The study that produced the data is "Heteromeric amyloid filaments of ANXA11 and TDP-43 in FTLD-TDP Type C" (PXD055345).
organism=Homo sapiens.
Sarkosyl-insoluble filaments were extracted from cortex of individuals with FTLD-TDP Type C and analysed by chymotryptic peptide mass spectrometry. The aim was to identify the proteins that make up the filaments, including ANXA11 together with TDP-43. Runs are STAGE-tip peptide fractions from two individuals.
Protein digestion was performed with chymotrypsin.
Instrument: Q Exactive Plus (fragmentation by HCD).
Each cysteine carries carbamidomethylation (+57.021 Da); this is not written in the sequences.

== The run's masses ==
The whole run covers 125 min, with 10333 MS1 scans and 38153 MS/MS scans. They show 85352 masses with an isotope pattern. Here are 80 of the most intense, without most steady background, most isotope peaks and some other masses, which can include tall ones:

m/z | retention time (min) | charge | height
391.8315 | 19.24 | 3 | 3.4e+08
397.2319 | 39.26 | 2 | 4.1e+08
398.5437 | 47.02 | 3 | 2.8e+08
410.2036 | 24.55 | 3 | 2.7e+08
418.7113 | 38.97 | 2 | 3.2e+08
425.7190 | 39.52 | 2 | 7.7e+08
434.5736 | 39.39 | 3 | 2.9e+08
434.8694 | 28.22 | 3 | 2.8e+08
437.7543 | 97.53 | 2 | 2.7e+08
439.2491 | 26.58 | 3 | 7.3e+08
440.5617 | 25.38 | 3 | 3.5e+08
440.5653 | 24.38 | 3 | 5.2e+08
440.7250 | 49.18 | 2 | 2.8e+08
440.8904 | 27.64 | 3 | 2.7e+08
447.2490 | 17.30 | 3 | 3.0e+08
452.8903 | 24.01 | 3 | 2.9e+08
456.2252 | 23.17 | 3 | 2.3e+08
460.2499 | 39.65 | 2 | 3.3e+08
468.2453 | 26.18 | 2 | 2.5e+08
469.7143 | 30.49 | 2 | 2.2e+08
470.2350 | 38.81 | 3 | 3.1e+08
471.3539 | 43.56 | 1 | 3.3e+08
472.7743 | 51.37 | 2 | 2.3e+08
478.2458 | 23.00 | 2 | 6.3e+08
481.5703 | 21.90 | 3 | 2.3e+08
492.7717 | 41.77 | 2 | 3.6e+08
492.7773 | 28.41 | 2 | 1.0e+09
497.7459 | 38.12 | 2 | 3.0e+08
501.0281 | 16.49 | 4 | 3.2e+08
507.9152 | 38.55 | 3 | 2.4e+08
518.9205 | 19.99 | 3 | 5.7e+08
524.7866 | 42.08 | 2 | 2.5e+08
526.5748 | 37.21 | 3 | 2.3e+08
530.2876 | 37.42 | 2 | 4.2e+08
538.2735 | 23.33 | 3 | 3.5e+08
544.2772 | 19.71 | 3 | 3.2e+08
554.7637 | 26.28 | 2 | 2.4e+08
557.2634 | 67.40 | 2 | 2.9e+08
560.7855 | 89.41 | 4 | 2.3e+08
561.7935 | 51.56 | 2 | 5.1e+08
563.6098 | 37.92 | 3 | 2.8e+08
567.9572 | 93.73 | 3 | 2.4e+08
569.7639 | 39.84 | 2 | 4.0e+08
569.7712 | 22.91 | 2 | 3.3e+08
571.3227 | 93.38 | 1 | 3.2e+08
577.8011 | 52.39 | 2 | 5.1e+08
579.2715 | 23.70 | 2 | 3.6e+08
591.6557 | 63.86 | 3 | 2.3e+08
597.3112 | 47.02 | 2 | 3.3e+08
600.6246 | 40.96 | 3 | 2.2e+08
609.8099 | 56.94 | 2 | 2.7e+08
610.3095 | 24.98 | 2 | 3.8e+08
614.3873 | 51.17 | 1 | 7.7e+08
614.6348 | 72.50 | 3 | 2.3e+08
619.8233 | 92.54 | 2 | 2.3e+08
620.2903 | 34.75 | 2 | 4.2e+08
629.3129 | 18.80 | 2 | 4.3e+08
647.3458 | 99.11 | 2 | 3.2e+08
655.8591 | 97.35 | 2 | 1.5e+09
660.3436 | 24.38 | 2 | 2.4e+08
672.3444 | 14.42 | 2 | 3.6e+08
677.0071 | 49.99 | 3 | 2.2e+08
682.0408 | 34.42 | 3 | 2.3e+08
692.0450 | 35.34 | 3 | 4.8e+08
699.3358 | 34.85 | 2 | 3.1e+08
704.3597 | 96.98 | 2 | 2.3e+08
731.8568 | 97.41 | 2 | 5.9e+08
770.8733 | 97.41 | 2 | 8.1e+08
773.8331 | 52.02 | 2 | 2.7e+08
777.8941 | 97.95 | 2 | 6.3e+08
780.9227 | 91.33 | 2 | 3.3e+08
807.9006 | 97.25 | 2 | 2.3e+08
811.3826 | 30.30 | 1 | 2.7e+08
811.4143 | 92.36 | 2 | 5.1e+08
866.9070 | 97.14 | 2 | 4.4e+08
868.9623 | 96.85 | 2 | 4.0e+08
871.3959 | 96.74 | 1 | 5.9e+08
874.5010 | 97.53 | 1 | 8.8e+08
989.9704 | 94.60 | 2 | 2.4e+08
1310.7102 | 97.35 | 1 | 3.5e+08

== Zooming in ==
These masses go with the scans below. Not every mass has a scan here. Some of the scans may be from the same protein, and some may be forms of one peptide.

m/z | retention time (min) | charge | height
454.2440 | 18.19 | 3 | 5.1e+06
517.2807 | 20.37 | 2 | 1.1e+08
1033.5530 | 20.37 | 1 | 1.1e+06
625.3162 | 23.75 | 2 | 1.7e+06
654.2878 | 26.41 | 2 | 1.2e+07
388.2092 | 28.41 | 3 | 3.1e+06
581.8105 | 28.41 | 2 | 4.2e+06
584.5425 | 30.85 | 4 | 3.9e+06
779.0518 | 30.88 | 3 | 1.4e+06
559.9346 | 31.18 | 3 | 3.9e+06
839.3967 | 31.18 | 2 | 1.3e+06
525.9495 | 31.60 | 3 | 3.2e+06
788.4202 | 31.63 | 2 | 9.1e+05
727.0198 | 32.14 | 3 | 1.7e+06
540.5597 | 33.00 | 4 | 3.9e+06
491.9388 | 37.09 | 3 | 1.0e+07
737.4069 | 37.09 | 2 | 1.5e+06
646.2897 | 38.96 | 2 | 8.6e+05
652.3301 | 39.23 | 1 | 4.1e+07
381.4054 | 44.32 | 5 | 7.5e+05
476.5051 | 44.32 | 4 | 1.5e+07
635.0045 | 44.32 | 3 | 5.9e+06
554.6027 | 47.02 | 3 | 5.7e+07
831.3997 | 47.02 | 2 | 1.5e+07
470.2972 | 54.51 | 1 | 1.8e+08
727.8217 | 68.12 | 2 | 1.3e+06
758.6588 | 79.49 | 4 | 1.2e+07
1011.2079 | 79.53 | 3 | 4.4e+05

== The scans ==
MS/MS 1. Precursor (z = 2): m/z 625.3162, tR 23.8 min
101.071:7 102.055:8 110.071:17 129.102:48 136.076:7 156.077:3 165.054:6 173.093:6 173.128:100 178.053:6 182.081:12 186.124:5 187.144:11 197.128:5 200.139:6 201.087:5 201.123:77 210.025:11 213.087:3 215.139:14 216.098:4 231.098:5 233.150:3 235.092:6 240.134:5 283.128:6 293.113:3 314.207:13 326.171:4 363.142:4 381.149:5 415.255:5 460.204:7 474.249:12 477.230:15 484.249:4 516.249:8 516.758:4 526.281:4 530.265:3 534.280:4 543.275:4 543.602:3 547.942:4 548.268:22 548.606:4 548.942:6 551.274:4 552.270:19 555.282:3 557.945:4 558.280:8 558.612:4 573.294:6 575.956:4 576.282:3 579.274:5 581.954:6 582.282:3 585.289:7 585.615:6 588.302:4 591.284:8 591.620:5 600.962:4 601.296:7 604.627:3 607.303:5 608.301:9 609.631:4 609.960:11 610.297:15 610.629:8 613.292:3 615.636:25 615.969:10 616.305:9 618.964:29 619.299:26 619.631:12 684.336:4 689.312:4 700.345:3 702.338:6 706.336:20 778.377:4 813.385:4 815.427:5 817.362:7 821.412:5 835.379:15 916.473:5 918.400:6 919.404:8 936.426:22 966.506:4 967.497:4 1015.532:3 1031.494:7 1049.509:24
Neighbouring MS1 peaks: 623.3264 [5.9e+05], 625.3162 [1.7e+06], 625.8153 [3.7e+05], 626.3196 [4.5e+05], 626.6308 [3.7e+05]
Best candidate: TVLTESAAKNTD
Probability correct: 0.99
Other candidates: -
Marked peaks:
- y2, 235.092
- y4, 477.230
- y5, 548.268
- y6, 619.299
- y7, 706.336
- y8, 835.379
- y9, 936.426
- y10, 1049.509
- b2, 201.123
- b3, 314.207
- b4, 415.255
- b10, 1015.532
- y4-NH3, 460.204
- y6-H2O, 601.296
- y7-NH3, 689.312
- y8-H2O, 817.362
- y9-NH3, 919.404
- y10-H2O, 1031.494
- y10-H2O^2, 516.249
- b5-H2O, 526.281
- a2, 173.128
- internal LT-CO, 187.144
- internal LT-H2O, 197.128
- internal AK, 200.139
- internal TE-H2O, 213.087
- internal LT, 215.139
- internal NT, 216.098
- internal TE, 231.098
- immonium E, 102.055

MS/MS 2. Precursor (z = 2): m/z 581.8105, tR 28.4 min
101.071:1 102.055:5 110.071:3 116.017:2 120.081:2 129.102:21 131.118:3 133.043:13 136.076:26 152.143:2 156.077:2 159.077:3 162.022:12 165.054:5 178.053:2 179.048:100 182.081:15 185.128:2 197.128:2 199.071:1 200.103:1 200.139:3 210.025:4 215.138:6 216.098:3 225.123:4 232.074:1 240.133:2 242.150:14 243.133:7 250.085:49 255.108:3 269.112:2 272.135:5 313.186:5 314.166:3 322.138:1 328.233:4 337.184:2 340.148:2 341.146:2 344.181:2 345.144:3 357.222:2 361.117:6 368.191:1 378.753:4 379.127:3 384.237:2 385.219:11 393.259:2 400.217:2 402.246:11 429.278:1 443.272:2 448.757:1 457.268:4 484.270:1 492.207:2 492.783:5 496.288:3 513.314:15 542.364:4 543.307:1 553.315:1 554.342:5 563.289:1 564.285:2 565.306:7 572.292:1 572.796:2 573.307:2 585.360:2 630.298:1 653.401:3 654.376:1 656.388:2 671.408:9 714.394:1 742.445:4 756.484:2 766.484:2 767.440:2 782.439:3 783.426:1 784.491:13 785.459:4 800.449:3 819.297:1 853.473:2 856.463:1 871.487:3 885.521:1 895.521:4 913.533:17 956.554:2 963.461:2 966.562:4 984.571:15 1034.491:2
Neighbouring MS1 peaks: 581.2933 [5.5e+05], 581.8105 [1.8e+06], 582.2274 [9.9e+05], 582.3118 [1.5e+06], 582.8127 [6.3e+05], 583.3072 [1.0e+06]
Best candidate: KAKTLEIEAC
Probability correct: 0.99
Other candidates: -
Marked peaks:
- y1, 179.048
- y2, 250.085
- y3, 379.127
- y4, 492.207
- b2, 200.139
- b3, 328.233
- b4, 429.278
- b5, 542.364
- b6, 671.408
- b7, 784.491
- b8, 913.533
- b8^2, 457.268
- b9, 984.571
- y2-H2O, 232.074
- y3-H2O, 361.117
- b6-H2O, 653.401
- b6-NH3, 654.376
- b7-H2O, 766.484
- b7-NH3^2, 384.237
- b8-H2O, 895.521
- b8-NH3^2, 448.757
- b9-H2O, 966.562
- b9-NH3^2, 484.270
- internal TL-H2O, 197.128
- internal TL, 215.138
- internal LE-H2O, 225.123
- internal LE, 243.133
- internal TLE, 344.181
- immonium E, 102.055
- immonium C(cam), 133.043

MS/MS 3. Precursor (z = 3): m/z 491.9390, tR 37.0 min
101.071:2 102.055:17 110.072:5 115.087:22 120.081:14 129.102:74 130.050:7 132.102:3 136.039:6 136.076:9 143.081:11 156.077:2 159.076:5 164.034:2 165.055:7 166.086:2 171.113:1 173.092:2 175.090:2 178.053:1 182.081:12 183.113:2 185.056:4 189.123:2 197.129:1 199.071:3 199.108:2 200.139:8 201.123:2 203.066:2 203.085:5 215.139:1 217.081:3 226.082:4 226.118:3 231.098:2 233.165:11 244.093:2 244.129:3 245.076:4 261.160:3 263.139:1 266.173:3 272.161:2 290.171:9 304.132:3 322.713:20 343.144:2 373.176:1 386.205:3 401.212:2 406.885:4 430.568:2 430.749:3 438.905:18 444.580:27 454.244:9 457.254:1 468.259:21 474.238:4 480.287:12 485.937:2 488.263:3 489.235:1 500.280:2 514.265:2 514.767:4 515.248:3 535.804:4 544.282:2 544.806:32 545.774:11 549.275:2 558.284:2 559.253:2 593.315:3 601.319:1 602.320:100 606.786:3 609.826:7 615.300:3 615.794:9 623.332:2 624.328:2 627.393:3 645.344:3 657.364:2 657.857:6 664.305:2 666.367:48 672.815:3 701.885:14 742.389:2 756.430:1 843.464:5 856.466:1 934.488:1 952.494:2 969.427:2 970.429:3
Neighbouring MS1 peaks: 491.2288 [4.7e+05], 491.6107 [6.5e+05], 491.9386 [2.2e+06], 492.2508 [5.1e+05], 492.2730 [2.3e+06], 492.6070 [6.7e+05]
Best candidate: AAKDEVSESRRLL
Probability correct: 0.99
Other candidates: -
Marked peaks:
- y1, 132.102
- y5^2, 322.713
- y7^2, 430.749
- y8^2, 480.287
- y9^2, 544.806
- y10^2, 602.320
- y11^2, 666.367
- y11^3, 444.580
- y12^2, 701.885
- y12^3, 468.259
- b2, 143.081
- b4, 386.205
- b5, 515.248
- y5-NH3, 627.393
- y6-NH3, 756.430
- y7-NH3, 843.464
- y9-H2O^2, 535.804
- y10-H2O^2, 593.315
- y11-H2O^2, 657.364
- y11-NH3^2, 657.857
- a2, 115.087
- parent-H2O^3, 485.937
- internal SE-H2O, 199.071
- internal AK, 200.139
- internal SE, 217.081
- internal KD, 244.129
- internal DE, 245.076
- immonium E, 102.055

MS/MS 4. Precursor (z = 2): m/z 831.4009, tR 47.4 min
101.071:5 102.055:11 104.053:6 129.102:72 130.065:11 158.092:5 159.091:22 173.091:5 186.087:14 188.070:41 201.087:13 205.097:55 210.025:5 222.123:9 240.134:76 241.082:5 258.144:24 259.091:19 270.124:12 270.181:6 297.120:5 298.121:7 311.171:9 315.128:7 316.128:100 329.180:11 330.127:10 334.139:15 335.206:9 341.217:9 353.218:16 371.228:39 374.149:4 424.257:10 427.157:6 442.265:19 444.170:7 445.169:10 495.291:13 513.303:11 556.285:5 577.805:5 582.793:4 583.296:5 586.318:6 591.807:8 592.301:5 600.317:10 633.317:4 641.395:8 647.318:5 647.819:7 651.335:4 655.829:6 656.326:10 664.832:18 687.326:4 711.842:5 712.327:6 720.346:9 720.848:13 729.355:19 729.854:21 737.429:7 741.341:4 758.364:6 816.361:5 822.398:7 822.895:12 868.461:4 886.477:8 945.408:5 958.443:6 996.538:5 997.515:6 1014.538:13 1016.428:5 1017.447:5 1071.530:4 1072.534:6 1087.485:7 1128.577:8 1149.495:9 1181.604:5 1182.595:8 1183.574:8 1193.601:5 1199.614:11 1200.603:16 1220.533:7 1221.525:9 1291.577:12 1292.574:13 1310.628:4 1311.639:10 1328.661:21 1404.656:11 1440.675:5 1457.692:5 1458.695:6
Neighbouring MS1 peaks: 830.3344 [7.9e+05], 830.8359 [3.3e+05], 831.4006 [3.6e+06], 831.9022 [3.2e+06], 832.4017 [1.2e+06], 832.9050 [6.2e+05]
Best candidate: EKLAAKNMQNAEEW
Probability correct: 0.99
Other candidates: -
Marked peaks:
- y1, 205.097
- y2, 334.139
- y9, 1149.495
- y10, 1220.533
- y11, 1291.577
- y12, 1404.656
- b2, 258.144
- b3, 371.228
- b4, 442.265
- b5, 513.303
- b6, 641.395
- b8, 886.477
- b9, 1014.538
- b10, 1128.577
- b11, 1199.614
- b11^2, 600.317
- b12, 1328.661
- b12^2, 664.832
- b13, 1457.692
- b13^2, 729.355
- y2-H2O, 316.128
- y3-H2O, 445.169
- y13-NH3^2, 758.364
- b2-H2O, 240.134
- b3-H2O, 353.218
- b4-H2O, 424.257
- b5-H2O, 495.291
- b7-H2O, 737.429
- b8-H2O, 868.461
- b9-H2O, 996.538
- b9-NH3, 997.515
- b10-NH3^2, 556.285
- b11-H2O, 1181.604
- b11-NH3, 1182.595
- b12-NH3, 1311.639
- b12-H2O^2, 655.829
- b12-NH3^2, 656.326
- b13-NH3, 1440.675
- b13-H2O^2, 720.346
- b13-NH3^2, 720.848
- a1, 102.055
- parent-H2O^2, 822.398
- parent-NH3^2, 822.895
- internal NA-CO, 158.092
- internal AE-CO, 173.091
- internal NA, 186.087
- internal AE, 201.087
- internal EE-H2O, 241.082
- internal EE, 259.091
- internal NAE-H2O, 297.120
- internal NAE, 315.128
- internal AEE, 330.127
- internal NMQ, 374.149
- internal NAEE, 444.170
- immonium Q, 101.071
- immonium M, 104.053
- immonium W, 159.091
- b13^2+i, 729.854
- y10+i, 1221.525
- y11+i, 1292.574
- b13+i, 1458.695

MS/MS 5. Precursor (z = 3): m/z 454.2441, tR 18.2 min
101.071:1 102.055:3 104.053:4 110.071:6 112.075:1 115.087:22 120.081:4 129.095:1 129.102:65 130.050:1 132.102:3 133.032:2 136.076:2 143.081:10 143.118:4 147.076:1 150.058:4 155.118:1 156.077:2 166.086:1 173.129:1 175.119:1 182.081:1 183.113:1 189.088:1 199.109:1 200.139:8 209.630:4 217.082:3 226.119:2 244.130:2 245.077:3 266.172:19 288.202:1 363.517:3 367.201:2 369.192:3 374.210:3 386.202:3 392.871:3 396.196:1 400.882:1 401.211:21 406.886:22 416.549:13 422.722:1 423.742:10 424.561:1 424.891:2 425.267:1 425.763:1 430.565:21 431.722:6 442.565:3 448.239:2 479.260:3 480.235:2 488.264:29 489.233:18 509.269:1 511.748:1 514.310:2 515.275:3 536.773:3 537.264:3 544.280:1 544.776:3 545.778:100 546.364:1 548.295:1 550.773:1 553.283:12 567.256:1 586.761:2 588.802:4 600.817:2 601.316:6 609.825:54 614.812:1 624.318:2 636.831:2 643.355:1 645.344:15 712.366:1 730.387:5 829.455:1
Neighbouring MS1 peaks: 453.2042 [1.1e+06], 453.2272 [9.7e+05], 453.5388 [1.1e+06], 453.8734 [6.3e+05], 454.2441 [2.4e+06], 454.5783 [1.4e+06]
Against scan 3, the neutral mass is about 113.08 Da lighter. Recurring here: scan 3's b2, b4 and y1. Shifted by that mass, divided by the ion's charge: scan 3's y5^2 to 266.172 (y4^2 here), y7^2 to 374.210 (y6^2 here), y8^2 to 423.742 (y7^2 here), y9^2 to 488.264 (y8^2 here), y10^2 to 545.778 (y9^2 here).
Best candidate: AAKDEVSESRRL
Probability correct: 0.99
Other candidates: -
Marked peaks:
- y1, 132.102
- y2, 288.202
- y4^2, 266.172
- y6^2, 374.210
- y7^2, 423.742
- y8^2, 488.264
- y9^2, 545.778
- y10^2, 609.825
- y10^3, 406.886
- y11^2, 645.344
- y11^3, 430.565
- b2, 143.081
- b4, 386.202
- b10^2, 537.264
- y4-NH3, 514.310
- y5-NH3, 643.355
- y6-NH3, 730.387
- y7-NH3, 829.455
- y8-H2O^2, 479.260
- y9-H2O^2, 536.773
- y10-H2O^2, 600.817
- y10-NH3^2, 601.316
- y11-NH3^2, 636.831
- a2, 115.087
- parent-H2O^3, 448.239
- internal SE-CO, 189.088
- internal AK, 200.139
- internal SE, 217.082
- internal KD, 244.130
- internal DE, 245.077
- immonium E, 102.055

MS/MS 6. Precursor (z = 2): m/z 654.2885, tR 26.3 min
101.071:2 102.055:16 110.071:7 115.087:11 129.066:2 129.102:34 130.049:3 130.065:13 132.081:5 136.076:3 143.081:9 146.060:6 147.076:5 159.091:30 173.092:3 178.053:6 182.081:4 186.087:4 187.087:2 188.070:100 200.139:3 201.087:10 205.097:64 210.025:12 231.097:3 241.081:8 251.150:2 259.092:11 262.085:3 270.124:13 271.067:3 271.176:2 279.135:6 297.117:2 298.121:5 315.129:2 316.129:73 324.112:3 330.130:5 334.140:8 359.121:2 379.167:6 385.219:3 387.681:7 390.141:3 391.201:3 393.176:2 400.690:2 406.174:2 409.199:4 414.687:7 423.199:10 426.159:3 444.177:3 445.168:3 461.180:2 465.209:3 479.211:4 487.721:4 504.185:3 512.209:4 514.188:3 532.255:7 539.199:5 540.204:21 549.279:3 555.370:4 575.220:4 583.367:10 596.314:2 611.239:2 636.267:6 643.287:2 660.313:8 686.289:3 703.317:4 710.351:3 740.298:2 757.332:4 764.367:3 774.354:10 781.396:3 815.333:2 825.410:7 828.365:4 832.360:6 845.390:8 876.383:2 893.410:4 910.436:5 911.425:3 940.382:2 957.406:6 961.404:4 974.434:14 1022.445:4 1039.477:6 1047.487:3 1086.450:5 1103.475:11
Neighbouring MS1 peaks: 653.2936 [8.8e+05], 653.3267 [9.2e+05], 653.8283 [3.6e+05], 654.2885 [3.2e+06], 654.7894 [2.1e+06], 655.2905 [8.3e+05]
Against scan 4, the neutral mass is about 354.22 Da lighter. Recurring here: that scan's y1 and y2. Shifted by that mass, divided by the ion's charge: scan 4's b8 to 532.255 (b5 here), b9 to 660.313 (b6 here), b10 to 774.354 (b7 here), b11 to 845.390 (b8 here), b11^2 to 423.199 (b8^2 here).
Best candidate: AAKNM[Oxidation]QNAEEW
Probability correct: 0.99
Other candidates: -
Marked peaks:
- y1, 205.097
- y2, 334.140
- b2, 143.081
- b3, 271.176
- b4, 385.219
- b5, 532.255
- b6, 660.313
- b7, 774.354
- b7^2, 387.681
- b8, 845.390
- b8^2, 423.199
- b9, 974.434
- b9^2, 487.721
- b10, 1103.475
- y1-H2O, 187.087
- y2-H2O, 316.129
- y3-H2O, 445.168
- b6-CH4SO, 596.314
- b6-NH3, 643.287
- b7-NH3, 757.332
- b7-NH3^2, 379.167
- b8-CH4SO, 781.396
- b8-NH3, 828.365
- b8-NH3^2, 414.687
- b9-CH4SO, 910.436
- b9-NH3, 957.406
- b9-NH3^2, 479.211
- b10-CH4SO, 1039.477
- b10-NH3, 1086.450
- a2, 115.087
- internal AE-CO, 173.092
- internal NA, 186.087
- internal AK, 200.139
- internal AE, 201.087
- internal EE-CO, 231.097
- internal EE-H2O, 241.081
- internal EE, 259.092
- internal NM[Oxidation], 262.085
- internal NAE-H2O, 297.117
- internal NAE, 315.129
- internal AEE, 330.130
- internal NM[Oxidation]Q, 390.141
- internal M[Oxidation]QNA, 461.180
- internal NM[Oxidation]QN, 504.185
- immonium Q, 101.071
- immonium E, 102.055
- immonium W, 159.091

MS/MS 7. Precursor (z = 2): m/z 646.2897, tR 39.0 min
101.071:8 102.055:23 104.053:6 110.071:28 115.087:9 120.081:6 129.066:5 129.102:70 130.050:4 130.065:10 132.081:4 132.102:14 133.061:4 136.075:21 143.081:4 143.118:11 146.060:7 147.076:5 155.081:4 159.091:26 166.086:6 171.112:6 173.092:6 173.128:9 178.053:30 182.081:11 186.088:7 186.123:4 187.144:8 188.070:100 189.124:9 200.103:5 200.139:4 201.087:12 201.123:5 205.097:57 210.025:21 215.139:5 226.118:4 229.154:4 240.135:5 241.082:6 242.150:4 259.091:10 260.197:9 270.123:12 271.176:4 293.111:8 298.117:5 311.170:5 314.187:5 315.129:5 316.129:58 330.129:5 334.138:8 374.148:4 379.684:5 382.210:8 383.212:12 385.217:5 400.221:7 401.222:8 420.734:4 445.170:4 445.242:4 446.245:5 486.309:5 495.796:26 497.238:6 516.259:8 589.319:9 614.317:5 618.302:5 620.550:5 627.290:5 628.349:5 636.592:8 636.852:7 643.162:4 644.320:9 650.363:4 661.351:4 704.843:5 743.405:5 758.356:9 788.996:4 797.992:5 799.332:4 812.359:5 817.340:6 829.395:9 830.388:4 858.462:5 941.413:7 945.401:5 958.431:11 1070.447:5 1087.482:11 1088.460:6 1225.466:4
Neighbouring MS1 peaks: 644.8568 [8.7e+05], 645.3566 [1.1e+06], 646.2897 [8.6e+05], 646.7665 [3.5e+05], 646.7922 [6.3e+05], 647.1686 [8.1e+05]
Compared with scan 6, this peptide measures about 16.00 Da lighter. Recurring here: that scan's b2, b3, b4, y1 and y2. Moved by the same mass, divided by the ion's charge: that scan's b5 to 516.259, b6 to 644.320, b7 to 758.356, b7^2 to 379.684, b8 to 829.395.
Best candidate: AAKNMQNAEEW
Probability correct: 0.99
Other candidates: -
Marked peaks:
- y1, 205.097
- y2, 334.138
- b2, 143.081
- b3, 271.176
- b4, 385.217
- b5, 516.259
- b6, 644.320
- b7, 758.356
- b7^2, 379.684
- b8, 829.395
- b9, 958.431
- b10, 1087.482
- y2-H2O, 316.129
- y3-H2O, 445.170
- b6-NH3, 627.290
- b9-NH3, 941.413
- b10-NH3, 1070.447
- a2, 115.087
- internal NAE, 315.129
- internal AEE, 330.129
- internal NMQ, 374.148
- immonium Q, 101.071
- immonium E, 102.055
- immonium M, 104.053
- immonium W, 159.091

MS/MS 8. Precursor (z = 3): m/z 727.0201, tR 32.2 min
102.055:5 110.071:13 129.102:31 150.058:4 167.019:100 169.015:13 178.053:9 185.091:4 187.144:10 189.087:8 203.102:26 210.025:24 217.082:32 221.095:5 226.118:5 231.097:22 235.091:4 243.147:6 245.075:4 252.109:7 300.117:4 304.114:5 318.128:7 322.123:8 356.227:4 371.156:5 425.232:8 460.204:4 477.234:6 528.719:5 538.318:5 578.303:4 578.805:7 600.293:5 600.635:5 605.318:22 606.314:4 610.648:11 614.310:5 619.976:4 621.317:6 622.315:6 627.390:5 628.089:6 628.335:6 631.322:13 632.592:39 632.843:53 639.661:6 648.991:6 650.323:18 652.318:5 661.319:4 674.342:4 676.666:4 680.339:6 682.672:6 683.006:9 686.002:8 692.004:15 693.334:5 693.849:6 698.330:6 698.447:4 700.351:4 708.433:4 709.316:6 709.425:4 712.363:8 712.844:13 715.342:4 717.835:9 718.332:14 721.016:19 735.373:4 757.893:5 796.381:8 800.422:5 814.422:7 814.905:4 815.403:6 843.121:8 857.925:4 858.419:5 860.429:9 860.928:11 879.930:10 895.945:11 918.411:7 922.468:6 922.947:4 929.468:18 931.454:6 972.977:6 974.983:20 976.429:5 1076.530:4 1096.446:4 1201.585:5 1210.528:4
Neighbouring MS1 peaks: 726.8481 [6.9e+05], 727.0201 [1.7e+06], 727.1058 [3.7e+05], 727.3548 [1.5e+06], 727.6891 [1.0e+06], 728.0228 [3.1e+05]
Best candidate: TESAAKNTDAVRAAKDEVSES
Probability correct: 0.99
Other candidates: -
Marked peaks:
- y2, 235.091
- y3, 322.123
- y12^2, 631.322
- y15^2, 796.381
- y16^2, 860.429
- y17^2, 895.945
- y18^2, 931.454
- y19^2, 974.983
- y19^3, 650.323
- y20^3, 693.334
- b2, 231.097
- b3, 318.128
- b5, 460.204
- b9, 918.411
- b14^2, 693.849
- b15^2, 757.893
- b16^2, 815.403
- b17^2, 879.930
- b18^2, 929.468
- b19^2, 972.977
- y2-H2O, 217.082
- y3-H2O, 304.114
- y12-H2O^2, 622.315
- y18-H2O^2, 922.468
- y18-NH3^2, 922.947
- b3-H2O, 300.117
- b4-H2O, 371.156
- b12-NH3^2, 614.310
- a2, 203.102
- parent-H2O^3, 721.016
- immonium E, 102.055
- y16^2+i, 860.928

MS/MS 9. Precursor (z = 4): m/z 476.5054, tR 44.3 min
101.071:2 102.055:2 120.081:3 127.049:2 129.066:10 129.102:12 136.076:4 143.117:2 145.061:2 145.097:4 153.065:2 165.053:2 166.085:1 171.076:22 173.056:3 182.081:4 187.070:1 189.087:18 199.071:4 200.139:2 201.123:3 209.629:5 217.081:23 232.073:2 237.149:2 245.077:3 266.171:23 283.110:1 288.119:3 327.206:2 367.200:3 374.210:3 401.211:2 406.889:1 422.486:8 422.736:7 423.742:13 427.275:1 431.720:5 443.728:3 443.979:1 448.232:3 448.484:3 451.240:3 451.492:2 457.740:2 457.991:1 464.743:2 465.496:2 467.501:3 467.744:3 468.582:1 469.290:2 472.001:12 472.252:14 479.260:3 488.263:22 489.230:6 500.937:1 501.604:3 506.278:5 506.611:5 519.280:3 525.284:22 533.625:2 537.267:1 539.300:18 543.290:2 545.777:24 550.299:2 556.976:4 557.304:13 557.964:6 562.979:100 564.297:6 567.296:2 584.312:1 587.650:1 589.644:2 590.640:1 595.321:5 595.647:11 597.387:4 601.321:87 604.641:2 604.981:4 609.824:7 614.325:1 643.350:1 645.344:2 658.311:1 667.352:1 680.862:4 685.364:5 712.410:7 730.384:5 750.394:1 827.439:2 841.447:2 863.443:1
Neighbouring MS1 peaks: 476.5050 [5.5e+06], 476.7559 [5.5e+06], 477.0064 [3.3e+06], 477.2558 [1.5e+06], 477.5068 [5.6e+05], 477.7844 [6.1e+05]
Against scan 5, this peptide measures about 542.28 Da heavier. Shared peaks include that scan's y4^2, y6^2, y7^2, y8^2, y9^2, y10^2, y10^3 and y11^2. Moved by the same mass: that scan's b2 to 685.364 (b7 here).
Best candidate: TDAVRAAKDEVSESRRL
Probability correct: 0.99
Other candidates: -
Marked peaks:
- y4^2, 266.171
- y6^2, 374.210
- y7^2, 423.742
- y8^2, 488.263
- y9^2, 545.777
- y10^2, 609.824
- y10^3, 406.889
- y11^2, 645.344
- y12^2, 680.862
- y13^3, 506.278
- y14^3, 539.300
- y15^3, 562.979
- y15^4, 422.486
- y16^3, 601.321
- y16^4, 451.240
- b2, 217.081
- b3, 288.119
- b5, 543.290
- b6, 614.325
- b7, 685.364
- b9^2, 464.743
- y3-NH3, 427.275
- y5-NH3, 643.350
- y6-NH3, 730.384
- y8-H2O^2, 479.260
- y9-NH3^2, 537.267
- y13-NH3^2, 750.394
- b2-H2O, 199.071
- b7-H2O, 667.352
- a2, 189.087
- parent-H2O^4, 472.001
- parent-NH3^4, 472.252
- internal DA, 187.070
- internal AK, 200.139
- internal DE, 245.077
- immonium E, 102.055
- y15^4+i, 422.736
- y16^4+i, 451.492
- y13^3+i, 506.611

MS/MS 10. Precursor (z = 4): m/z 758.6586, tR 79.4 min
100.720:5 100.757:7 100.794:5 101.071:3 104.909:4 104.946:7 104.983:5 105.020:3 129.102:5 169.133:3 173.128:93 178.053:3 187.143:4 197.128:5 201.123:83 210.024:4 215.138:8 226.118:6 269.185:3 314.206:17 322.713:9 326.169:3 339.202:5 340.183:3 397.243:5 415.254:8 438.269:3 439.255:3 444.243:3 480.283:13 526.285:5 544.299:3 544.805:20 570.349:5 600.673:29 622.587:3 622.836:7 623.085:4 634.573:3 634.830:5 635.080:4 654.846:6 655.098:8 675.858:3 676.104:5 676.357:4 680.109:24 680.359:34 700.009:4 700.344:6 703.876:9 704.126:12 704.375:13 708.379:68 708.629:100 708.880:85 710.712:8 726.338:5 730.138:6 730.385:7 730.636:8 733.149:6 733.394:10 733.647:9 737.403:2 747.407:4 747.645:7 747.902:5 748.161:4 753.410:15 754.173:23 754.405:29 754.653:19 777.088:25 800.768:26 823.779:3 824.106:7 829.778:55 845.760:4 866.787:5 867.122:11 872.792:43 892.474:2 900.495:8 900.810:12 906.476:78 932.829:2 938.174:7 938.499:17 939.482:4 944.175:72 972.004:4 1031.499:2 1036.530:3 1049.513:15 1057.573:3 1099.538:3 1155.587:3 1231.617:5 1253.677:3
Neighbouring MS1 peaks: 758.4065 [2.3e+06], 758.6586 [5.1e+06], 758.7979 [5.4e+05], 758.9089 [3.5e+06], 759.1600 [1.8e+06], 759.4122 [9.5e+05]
Best candidate: TVLTESAAKNTDAVRAAKDEVSESRRLL isolated at M+1
Probability correct: 0.90
Other candidates: -
Marked peaks:
- y5^2, 322.713
- y8^2, 480.283
- y9^2, 544.805
- y13^2, 737.403
- y16^3, 600.673
- y19^3, 710.712
- y20^3, 753.410
- y21^3, 777.088
- y22^3, 800.768
- y23^3, 829.778
- y24^3, 872.792
- y25^3, 906.476
- y25^4, 680.109
- y26^3, 944.175
- y26^4, 708.379
- y27^4, 733.149
- b2, 201.123
- b3, 314.206
- b4, 415.254
- b5, 544.299
- b12, 1231.617
- b19^2, 972.004
- b20^2, 1036.530
- b4-H2O, 397.243
- b5-H2O, 526.285
- a2, 173.128
- internal LT-CO, 187.143
- internal LT-H2O, 197.128
- internal LT, 215.138
- y25^4+i, 680.359
- y26^4+i, 708.629
- y26^4+2i, 708.880
- y27^4+i, 733.394
- y27^4+2i, 733.647

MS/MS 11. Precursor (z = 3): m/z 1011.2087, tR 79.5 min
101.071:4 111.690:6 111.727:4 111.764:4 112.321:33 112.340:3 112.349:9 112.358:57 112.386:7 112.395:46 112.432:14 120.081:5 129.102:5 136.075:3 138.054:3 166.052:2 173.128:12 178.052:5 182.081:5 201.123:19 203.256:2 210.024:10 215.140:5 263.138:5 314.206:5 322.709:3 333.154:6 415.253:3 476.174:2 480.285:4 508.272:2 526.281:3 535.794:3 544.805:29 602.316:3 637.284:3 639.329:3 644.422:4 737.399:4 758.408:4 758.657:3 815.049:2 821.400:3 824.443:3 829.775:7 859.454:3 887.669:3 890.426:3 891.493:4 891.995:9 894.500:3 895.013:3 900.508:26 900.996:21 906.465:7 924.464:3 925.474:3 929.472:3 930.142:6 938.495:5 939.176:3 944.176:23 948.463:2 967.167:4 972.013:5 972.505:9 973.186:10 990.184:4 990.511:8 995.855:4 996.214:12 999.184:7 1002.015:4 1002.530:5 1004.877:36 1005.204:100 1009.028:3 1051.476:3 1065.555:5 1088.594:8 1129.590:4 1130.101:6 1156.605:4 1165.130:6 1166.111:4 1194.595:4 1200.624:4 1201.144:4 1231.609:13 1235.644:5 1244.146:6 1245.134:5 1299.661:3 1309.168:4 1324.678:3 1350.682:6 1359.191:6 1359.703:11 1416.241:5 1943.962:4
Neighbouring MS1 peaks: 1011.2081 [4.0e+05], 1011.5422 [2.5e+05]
Best candidate: TVLTESAAKNTDAVR[Deamidated]AAKDEVSESRRLL
Probability correct: 0.25
Other candidates: TVLTESAAKNTDAVRAAKDEVSESRRLL isolated at M+1 [0.10]; anything else [0.65]
The extra dalton could be deamidation or an isotope peak.
Marked peaks under the best match:
- y5, 644.422
- y5^2, 322.709
- y8^2, 480.285
- y9, 1088.594
- y9^2, 544.805
- y10^2, 602.316
- y13^2, 737.399
- y16^2, 900.996
- y18^2, 1009.028
- y20^2, 1130.101
- y22^2, 1201.144
- y24^2, 1309.168
- y25^2, 1359.703
- y26^2, 1416.241
- b2, 201.123
- b3, 314.206
- b4, 415.253
- b10^2, 508.272
- b12, 1231.609
- b19^2, 972.505
- b23^2, 1194.595
- y9-H2O^2, 535.794
- y16-H2O^2, 891.995
- y21-H2O^2, 1156.605
- y23-H2O^2, 1235.644
- y25-H2O^2, 1350.682
- b5-H2O, 526.281
- b18-NH3^2, 906.465
- a2, 173.128
- parent-H2O^3, 1005.204

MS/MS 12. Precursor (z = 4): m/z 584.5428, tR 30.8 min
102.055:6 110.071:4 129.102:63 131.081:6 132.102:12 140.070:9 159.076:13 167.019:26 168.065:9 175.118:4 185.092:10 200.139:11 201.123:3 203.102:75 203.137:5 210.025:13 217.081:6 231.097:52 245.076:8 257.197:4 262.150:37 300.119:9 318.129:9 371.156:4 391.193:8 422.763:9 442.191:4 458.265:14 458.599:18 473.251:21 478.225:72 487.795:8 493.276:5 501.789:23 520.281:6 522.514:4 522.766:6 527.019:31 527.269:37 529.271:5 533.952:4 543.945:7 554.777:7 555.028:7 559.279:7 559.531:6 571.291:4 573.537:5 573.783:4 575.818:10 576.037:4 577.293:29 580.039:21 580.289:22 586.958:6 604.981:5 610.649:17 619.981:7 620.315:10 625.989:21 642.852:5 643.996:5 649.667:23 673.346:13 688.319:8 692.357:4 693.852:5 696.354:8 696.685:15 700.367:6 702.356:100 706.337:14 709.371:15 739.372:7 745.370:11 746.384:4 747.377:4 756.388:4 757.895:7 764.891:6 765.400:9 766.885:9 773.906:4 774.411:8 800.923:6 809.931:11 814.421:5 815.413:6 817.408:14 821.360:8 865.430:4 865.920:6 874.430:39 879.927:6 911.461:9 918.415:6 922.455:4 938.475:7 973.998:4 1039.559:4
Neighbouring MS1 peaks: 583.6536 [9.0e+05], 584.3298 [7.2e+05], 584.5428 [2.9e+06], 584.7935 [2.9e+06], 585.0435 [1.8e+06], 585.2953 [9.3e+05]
Against scan 8, the neutral mass is about 156.10 Da heavier. Shared peaks include that scan's b2, b3, b9, b14^2, b15^2, b16^2 and b17^2. Moved by the same mass, divided by the ion's charge: that scan's y2 to 391.193 (y3 here), y3 to 478.225 (y4 here), y12^2 to 709.371 (y13^2 here), y15^2 to 874.430 (y16^2 here), y16^2 to 938.475 (y17^2 here).
Best candidate: TESAAKNTDAVRAAKDEVSESR
Probability correct: 0.99
Other candidates: -
Marked peaks:
- y1, 175.118
- y2, 262.150
- y3, 391.193
- y4, 478.225
- y5, 577.293
- y6, 706.337
- y7, 821.360
- y13^2, 709.371
- y13^3, 473.251
- y14^2, 766.885
- y15^2, 817.408
- y16^2, 874.430
- y17^2, 938.475
- y17^3, 625.989
- y18^2, 973.998
- y18^3, 649.667
- y19^3, 673.346
- y20^3, 702.356
- y20^4, 527.019
- y21^3, 745.370
- b2, 231.097
- b3, 318.129
- b9, 918.415
- b14^2, 693.852
- b15^2, 757.895
- b16^2, 815.413
- b16^3, 543.945
- b17^2, 879.927
- b17^3, 586.958
- b18^3, 619.981
- y5-H2O, 559.279
- y6-H2O, 688.319
- y13-H2O^2, 700.367
- y16-H2O^2, 865.430
- y16-NH3^2, 865.920
- b3-H2O, 300.119
- b4-H2O, 371.156
- b5-H2O, 442.191
- a2, 203.102
- parent-H2O^4, 580.039
- parent-NH3^4, 580.289
- internal SA-CO, 131.081
- internal SA, 159.076
- internal AK, 200.139
- internal ES, 217.081
- internal DE, 245.076
- immonium E, 102.055
- y20^4+i, 527.269
- b18^3+i, 620.315

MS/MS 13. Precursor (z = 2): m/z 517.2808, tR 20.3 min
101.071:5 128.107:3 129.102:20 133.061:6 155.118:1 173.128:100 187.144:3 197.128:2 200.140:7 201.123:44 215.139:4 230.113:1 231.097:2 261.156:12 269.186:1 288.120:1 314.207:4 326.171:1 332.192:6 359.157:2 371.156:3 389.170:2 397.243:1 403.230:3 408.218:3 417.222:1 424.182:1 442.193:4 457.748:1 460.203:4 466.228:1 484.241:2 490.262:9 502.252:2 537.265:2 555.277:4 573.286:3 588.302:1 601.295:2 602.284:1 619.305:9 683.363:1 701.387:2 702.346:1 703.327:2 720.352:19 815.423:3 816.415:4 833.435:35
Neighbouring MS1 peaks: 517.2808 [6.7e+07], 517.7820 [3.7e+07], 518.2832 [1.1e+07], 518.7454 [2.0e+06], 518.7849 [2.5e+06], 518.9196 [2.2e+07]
Compared with scan 1, this peptide measures about 216.07 Da lighter. Recurring here: that scan's b2 and b3. Shifted by that mass: scan 1's y4 to 261.156 (y2 here), y5 to 332.192 (y3 here), y6 to 403.230 (y4 here), y7 to 490.262 (y5 here), y8 to 619.305 (y6 here).
Best candidate: TVLTESAAKN
Probability correct: 0.99
Other candidates: -
Marked peaks:
- y1, 133.061
- y2, 261.156
- y3, 332.192
- y4, 403.230
- y5, 490.262
- y6, 619.305
- y7, 720.352
- y8, 833.435
- y8^2, 417.222
- b2, 201.123
- b3, 314.207
- y6-H2O, 601.295
- y6-NH3, 602.284
- y7-H2O, 702.346
- y7-NH3, 703.327
- y8-H2O, 815.423
- y8-NH3, 816.415
- y8-H2O^2, 408.218
- y9-H2O^2, 457.748
- b4-H2O, 397.243
- a2, 173.128
- internal LT-CO, 187.144
- internal LT-H2O, 197.128
- internal AK, 200.140
- internal LT, 215.139
- internal SAA, 230.113
- internal TE, 231.097
- internal ESA, 288.120
- internal ESAA, 359.157
- internal TESA, 389.170

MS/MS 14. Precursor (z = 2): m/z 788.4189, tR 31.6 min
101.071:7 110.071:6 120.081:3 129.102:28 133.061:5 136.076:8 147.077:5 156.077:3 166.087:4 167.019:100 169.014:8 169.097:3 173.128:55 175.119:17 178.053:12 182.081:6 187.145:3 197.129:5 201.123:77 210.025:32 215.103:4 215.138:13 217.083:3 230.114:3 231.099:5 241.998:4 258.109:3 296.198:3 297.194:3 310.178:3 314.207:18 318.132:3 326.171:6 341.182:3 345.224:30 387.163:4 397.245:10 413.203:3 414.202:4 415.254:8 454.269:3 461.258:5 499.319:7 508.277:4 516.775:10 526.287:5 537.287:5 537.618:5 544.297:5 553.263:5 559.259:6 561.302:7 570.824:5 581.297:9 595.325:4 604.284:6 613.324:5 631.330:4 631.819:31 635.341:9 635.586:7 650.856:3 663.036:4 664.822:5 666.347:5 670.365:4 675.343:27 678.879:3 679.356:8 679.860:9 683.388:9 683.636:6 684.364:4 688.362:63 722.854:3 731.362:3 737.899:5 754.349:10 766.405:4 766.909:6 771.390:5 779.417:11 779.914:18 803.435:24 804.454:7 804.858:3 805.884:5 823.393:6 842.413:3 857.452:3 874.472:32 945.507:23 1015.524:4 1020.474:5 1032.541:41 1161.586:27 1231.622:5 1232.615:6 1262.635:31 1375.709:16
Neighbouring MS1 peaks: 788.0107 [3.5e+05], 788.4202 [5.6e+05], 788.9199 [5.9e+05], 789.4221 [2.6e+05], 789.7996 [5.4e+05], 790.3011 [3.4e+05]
Relative to scan 1, this peptide measures about 326.21 Da heavier. Shared peaks include that scan's b2, b3 and b4. Moved by the same mass: that scan's y2 to 561.302 (y5 here), y4 to 803.435 (y7 here), y5 to 874.472 (y8 here), y6 to 945.507 (y9 here), y7 to 1032.541 (y10 here).
Best candidate: TVLTESAAKNTDAVR
Probability correct: 0.99
Other candidates: -
Marked peaks:
- y1, 175.119
- y3, 345.224
- y5, 561.302
- y6, 675.343
- y7, 803.435
- y8, 874.472
- y9, 945.507
- y10, 1032.541
- y10^2, 516.775
- y11, 1161.586
- y11^2, 581.297
- y12, 1262.635
- y12^2, 631.819
- y13, 1375.709
- y13^2, 688.362
- y14^2, 737.899
- b2, 201.123
- b3, 314.207
- b4, 415.254
- b5, 544.297
- b6, 631.330
- b10^2, 508.277
- b12, 1231.622
- y8-NH3, 857.452
- y13-H2O^2, 679.356
- b3-H2O, 296.198
- b4-H2O, 397.245
- b5-H2O, 526.287
- b6-H2O, 613.324
- a2, 173.128
- parent-H2O^2, 779.417
- parent-NH3^2, 779.914
- internal LT-CO, 187.145
- internal LT-H2O, 197.129
- internal LT, 215.138
- internal ES, 217.083
- internal SAA, 230.114
- internal TE, 231.099
- internal TES, 318.132
- y13-H2O^2+i, 679.860

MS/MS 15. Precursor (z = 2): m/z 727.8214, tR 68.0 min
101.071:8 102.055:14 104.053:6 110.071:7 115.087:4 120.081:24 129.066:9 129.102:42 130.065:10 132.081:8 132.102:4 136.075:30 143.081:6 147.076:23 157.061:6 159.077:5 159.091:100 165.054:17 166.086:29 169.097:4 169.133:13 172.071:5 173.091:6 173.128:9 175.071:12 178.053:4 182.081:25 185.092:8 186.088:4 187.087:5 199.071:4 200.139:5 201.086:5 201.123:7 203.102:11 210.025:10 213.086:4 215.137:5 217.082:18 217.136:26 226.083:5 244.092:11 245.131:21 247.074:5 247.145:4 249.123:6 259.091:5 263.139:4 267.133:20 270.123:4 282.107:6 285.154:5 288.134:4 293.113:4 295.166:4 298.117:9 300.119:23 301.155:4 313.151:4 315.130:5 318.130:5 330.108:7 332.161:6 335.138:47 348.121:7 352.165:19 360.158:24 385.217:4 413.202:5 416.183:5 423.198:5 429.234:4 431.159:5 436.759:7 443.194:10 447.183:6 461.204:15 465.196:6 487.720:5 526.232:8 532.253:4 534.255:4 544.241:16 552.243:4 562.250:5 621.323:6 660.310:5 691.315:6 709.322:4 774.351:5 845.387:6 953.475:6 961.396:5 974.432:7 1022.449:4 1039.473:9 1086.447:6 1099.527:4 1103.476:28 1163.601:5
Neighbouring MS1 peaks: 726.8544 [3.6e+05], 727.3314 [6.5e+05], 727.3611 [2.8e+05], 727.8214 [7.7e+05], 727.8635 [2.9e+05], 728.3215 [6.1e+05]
Relative to scan 6, the neutral mass is about 147.07 Da heavier. The peaks in common include scan 6's b5, b6, b7, b8, b8^2, b9, b9^2 and b10. Shifted by that mass: that scan's y1 to 352.165 (y2 here).
Best candidate: AAKNM[Oxidation]QNAEEWF
Probability correct: 0.99
Other candidates: -
Marked peaks:
- y1, 166.086
- y2, 352.165
- b2, 143.081
- b4, 385.217
- b5, 532.253
- b6, 660.310
- b7, 774.351
- b8, 845.387
- b8^2, 423.198
- b9, 974.432
- b9^2, 487.720
- b10, 1103.476
- b10^2, 552.243
- b10-CH4SO, 1039.473
- b10-NH3, 1086.447
- a2, 115.087
- internal NAE, 315.130
- immonium Q, 101.071
- immonium E, 102.055
- immonium M, 104.053
- immonium F, 120.081
- immonium W, 159.091

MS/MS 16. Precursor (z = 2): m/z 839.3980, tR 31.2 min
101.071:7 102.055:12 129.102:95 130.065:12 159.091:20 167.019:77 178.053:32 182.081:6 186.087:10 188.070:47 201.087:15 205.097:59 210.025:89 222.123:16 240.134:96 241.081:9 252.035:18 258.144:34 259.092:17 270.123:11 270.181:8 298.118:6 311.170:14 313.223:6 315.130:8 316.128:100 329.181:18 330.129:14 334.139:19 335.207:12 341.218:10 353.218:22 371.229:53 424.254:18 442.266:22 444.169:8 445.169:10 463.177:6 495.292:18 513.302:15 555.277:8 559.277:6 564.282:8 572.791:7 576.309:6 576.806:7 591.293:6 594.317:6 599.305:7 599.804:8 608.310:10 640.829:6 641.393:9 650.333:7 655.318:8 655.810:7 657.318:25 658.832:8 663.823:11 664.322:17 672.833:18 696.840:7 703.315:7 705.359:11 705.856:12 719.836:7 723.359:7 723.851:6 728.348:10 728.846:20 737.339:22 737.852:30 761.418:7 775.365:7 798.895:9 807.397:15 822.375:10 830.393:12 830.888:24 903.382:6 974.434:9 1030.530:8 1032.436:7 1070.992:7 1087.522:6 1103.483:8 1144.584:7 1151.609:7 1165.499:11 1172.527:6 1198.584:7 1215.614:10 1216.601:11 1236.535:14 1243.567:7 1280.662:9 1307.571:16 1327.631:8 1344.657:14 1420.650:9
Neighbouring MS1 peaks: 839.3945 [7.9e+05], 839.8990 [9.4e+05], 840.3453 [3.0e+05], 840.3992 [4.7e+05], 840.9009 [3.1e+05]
Against scan 4, the neutral mass is about 15.99 Da heavier. The peaks in common include that scan's b2, b3, b4, b5, b6, y1 and y2. Shifted by that mass, divided by the ion's charge: that scan's b9 to 1030.530, b10 to 1144.584, b11 to 1215.614, b11^2 to 608.310, b12 to 1344.657.
Best candidate: EKLAAKNM[Oxidation]QNAEEW
Probability correct: 0.99
Other candidates: -
Marked peaks:
- y1, 205.097
- y2, 334.139
- y3, 463.177
- y9, 1165.499
- y10, 1236.535
- y11, 1307.571
- y12, 1420.650
- b2, 258.144
- b3, 371.229
- b4, 442.266
- b5, 513.302
- b6, 641.393
- b9, 1030.530
- b10, 1144.584
- b10^2, 572.791
- b11, 1215.614
- b11^2, 608.310
- b12, 1344.657
- b12^2, 672.833
- y2-H2O, 316.128
- y3-H2O, 445.169
- y10-CH4SO, 1172.527
- y11-CH4SO, 1243.567
- b2-H2O, 240.134
- b3-H2O, 353.218
- b4-H2O, 424.254
- b5-H2O, 495.292
- b10-NH3^2, 564.282
- b11-CH4SO, 1151.609
- b11-NH3, 1198.584
- b11-H2O^2, 599.305
- b12-CH4SO, 1280.662
- b12-NH3, 1327.631
- b12-H2O^2, 663.823
- b12-NH3^2, 664.322
- b13-H2O^2, 728.348
- b13-NH3^2, 728.846
- a1, 102.055
- parent-CH4SO^2, 807.397
- parent-H2O^2, 830.393
- parent-NH3^2, 830.888
- internal NA, 186.087
- internal AE, 201.087
- internal EE-H2O, 241.081
- internal EE, 259.092
- internal KLA, 313.223
- internal NAE, 315.130
- internal AEE, 330.129
- internal NAEE, 444.169
- immonium Q, 101.071
- immonium W, 159.091
- b11-H2O^2+i, 599.804

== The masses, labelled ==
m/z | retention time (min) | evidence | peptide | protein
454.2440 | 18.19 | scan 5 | AAKDEVSESRRL | NEFL
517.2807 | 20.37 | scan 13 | TVLTESAAKN | NEFL
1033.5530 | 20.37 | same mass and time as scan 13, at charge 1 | TVLTESAAKN | NEFL
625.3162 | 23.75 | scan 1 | TVLTESAAKNTD | NEFL
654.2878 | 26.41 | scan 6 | AAKNM[Oxidation]QNAEEW | NEFL
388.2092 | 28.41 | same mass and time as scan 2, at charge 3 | KAKTLEIEAC | NEFL
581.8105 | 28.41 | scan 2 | KAKTLEIEAC | NEFL
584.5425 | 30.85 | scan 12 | TESAAKNTDAVRAAKDEVSESR | NEFL
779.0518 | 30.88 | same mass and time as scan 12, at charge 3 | TESAAKNTDAVRAAKDEVSESR | NEFL
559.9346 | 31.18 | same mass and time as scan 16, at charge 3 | EKLAAKNM[Oxidation]QNAEEW | NEFL
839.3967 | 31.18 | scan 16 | EKLAAKNM[Oxidation]QNAEEW | NEFL
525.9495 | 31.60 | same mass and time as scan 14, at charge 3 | TVLTESAAKNTDAVR | NEFL
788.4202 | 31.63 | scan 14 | TVLTESAAKNTDAVR | NEFL
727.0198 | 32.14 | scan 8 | TESAAKNTDAVRAAKDEVSES | NEFL
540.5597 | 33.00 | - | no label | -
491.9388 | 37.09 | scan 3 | AAKDEVSESRRLL | NEFL
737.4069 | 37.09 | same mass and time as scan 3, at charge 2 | AAKDEVSESRRLL | NEFL
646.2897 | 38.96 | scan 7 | AAKNMQNAEEW | NEFL
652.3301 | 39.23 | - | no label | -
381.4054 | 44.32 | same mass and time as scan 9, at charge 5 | TDAVRAAKDEVSESRRL | NEFL
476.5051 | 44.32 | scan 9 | TDAVRAAKDEVSESRRL | NEFL
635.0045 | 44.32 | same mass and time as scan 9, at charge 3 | TDAVRAAKDEVSESRRL | NEFL
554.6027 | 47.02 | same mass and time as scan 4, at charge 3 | EKLAAKNMQNAEEW | NEFL
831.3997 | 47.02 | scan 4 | EKLAAKNMQNAEEW | NEFL
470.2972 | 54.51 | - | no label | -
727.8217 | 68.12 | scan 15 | AAKNM[Oxidation]QNAEEWF | NEFL
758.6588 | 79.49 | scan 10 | TVLTESAAKNTDAVRAAKDEVSESRRLL isolated at M+1 | NEFL
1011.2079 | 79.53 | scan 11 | TVLTESAAKNTDAVR[Deamidated]AAKDEVSESRRLL (only a guess) | NEFL, if the peptide is right

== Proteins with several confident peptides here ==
- Scans 1, 2, 3, 4, 5, 6, 7, 8, 9, 10, 12, 13, 14, 15 and 16: 13 peptides of Neurofilament light polypeptide (NEFL, P07196). These scans cover residues 266-280 and 285-322 of its 543 residues. Scan 11 may belong here too.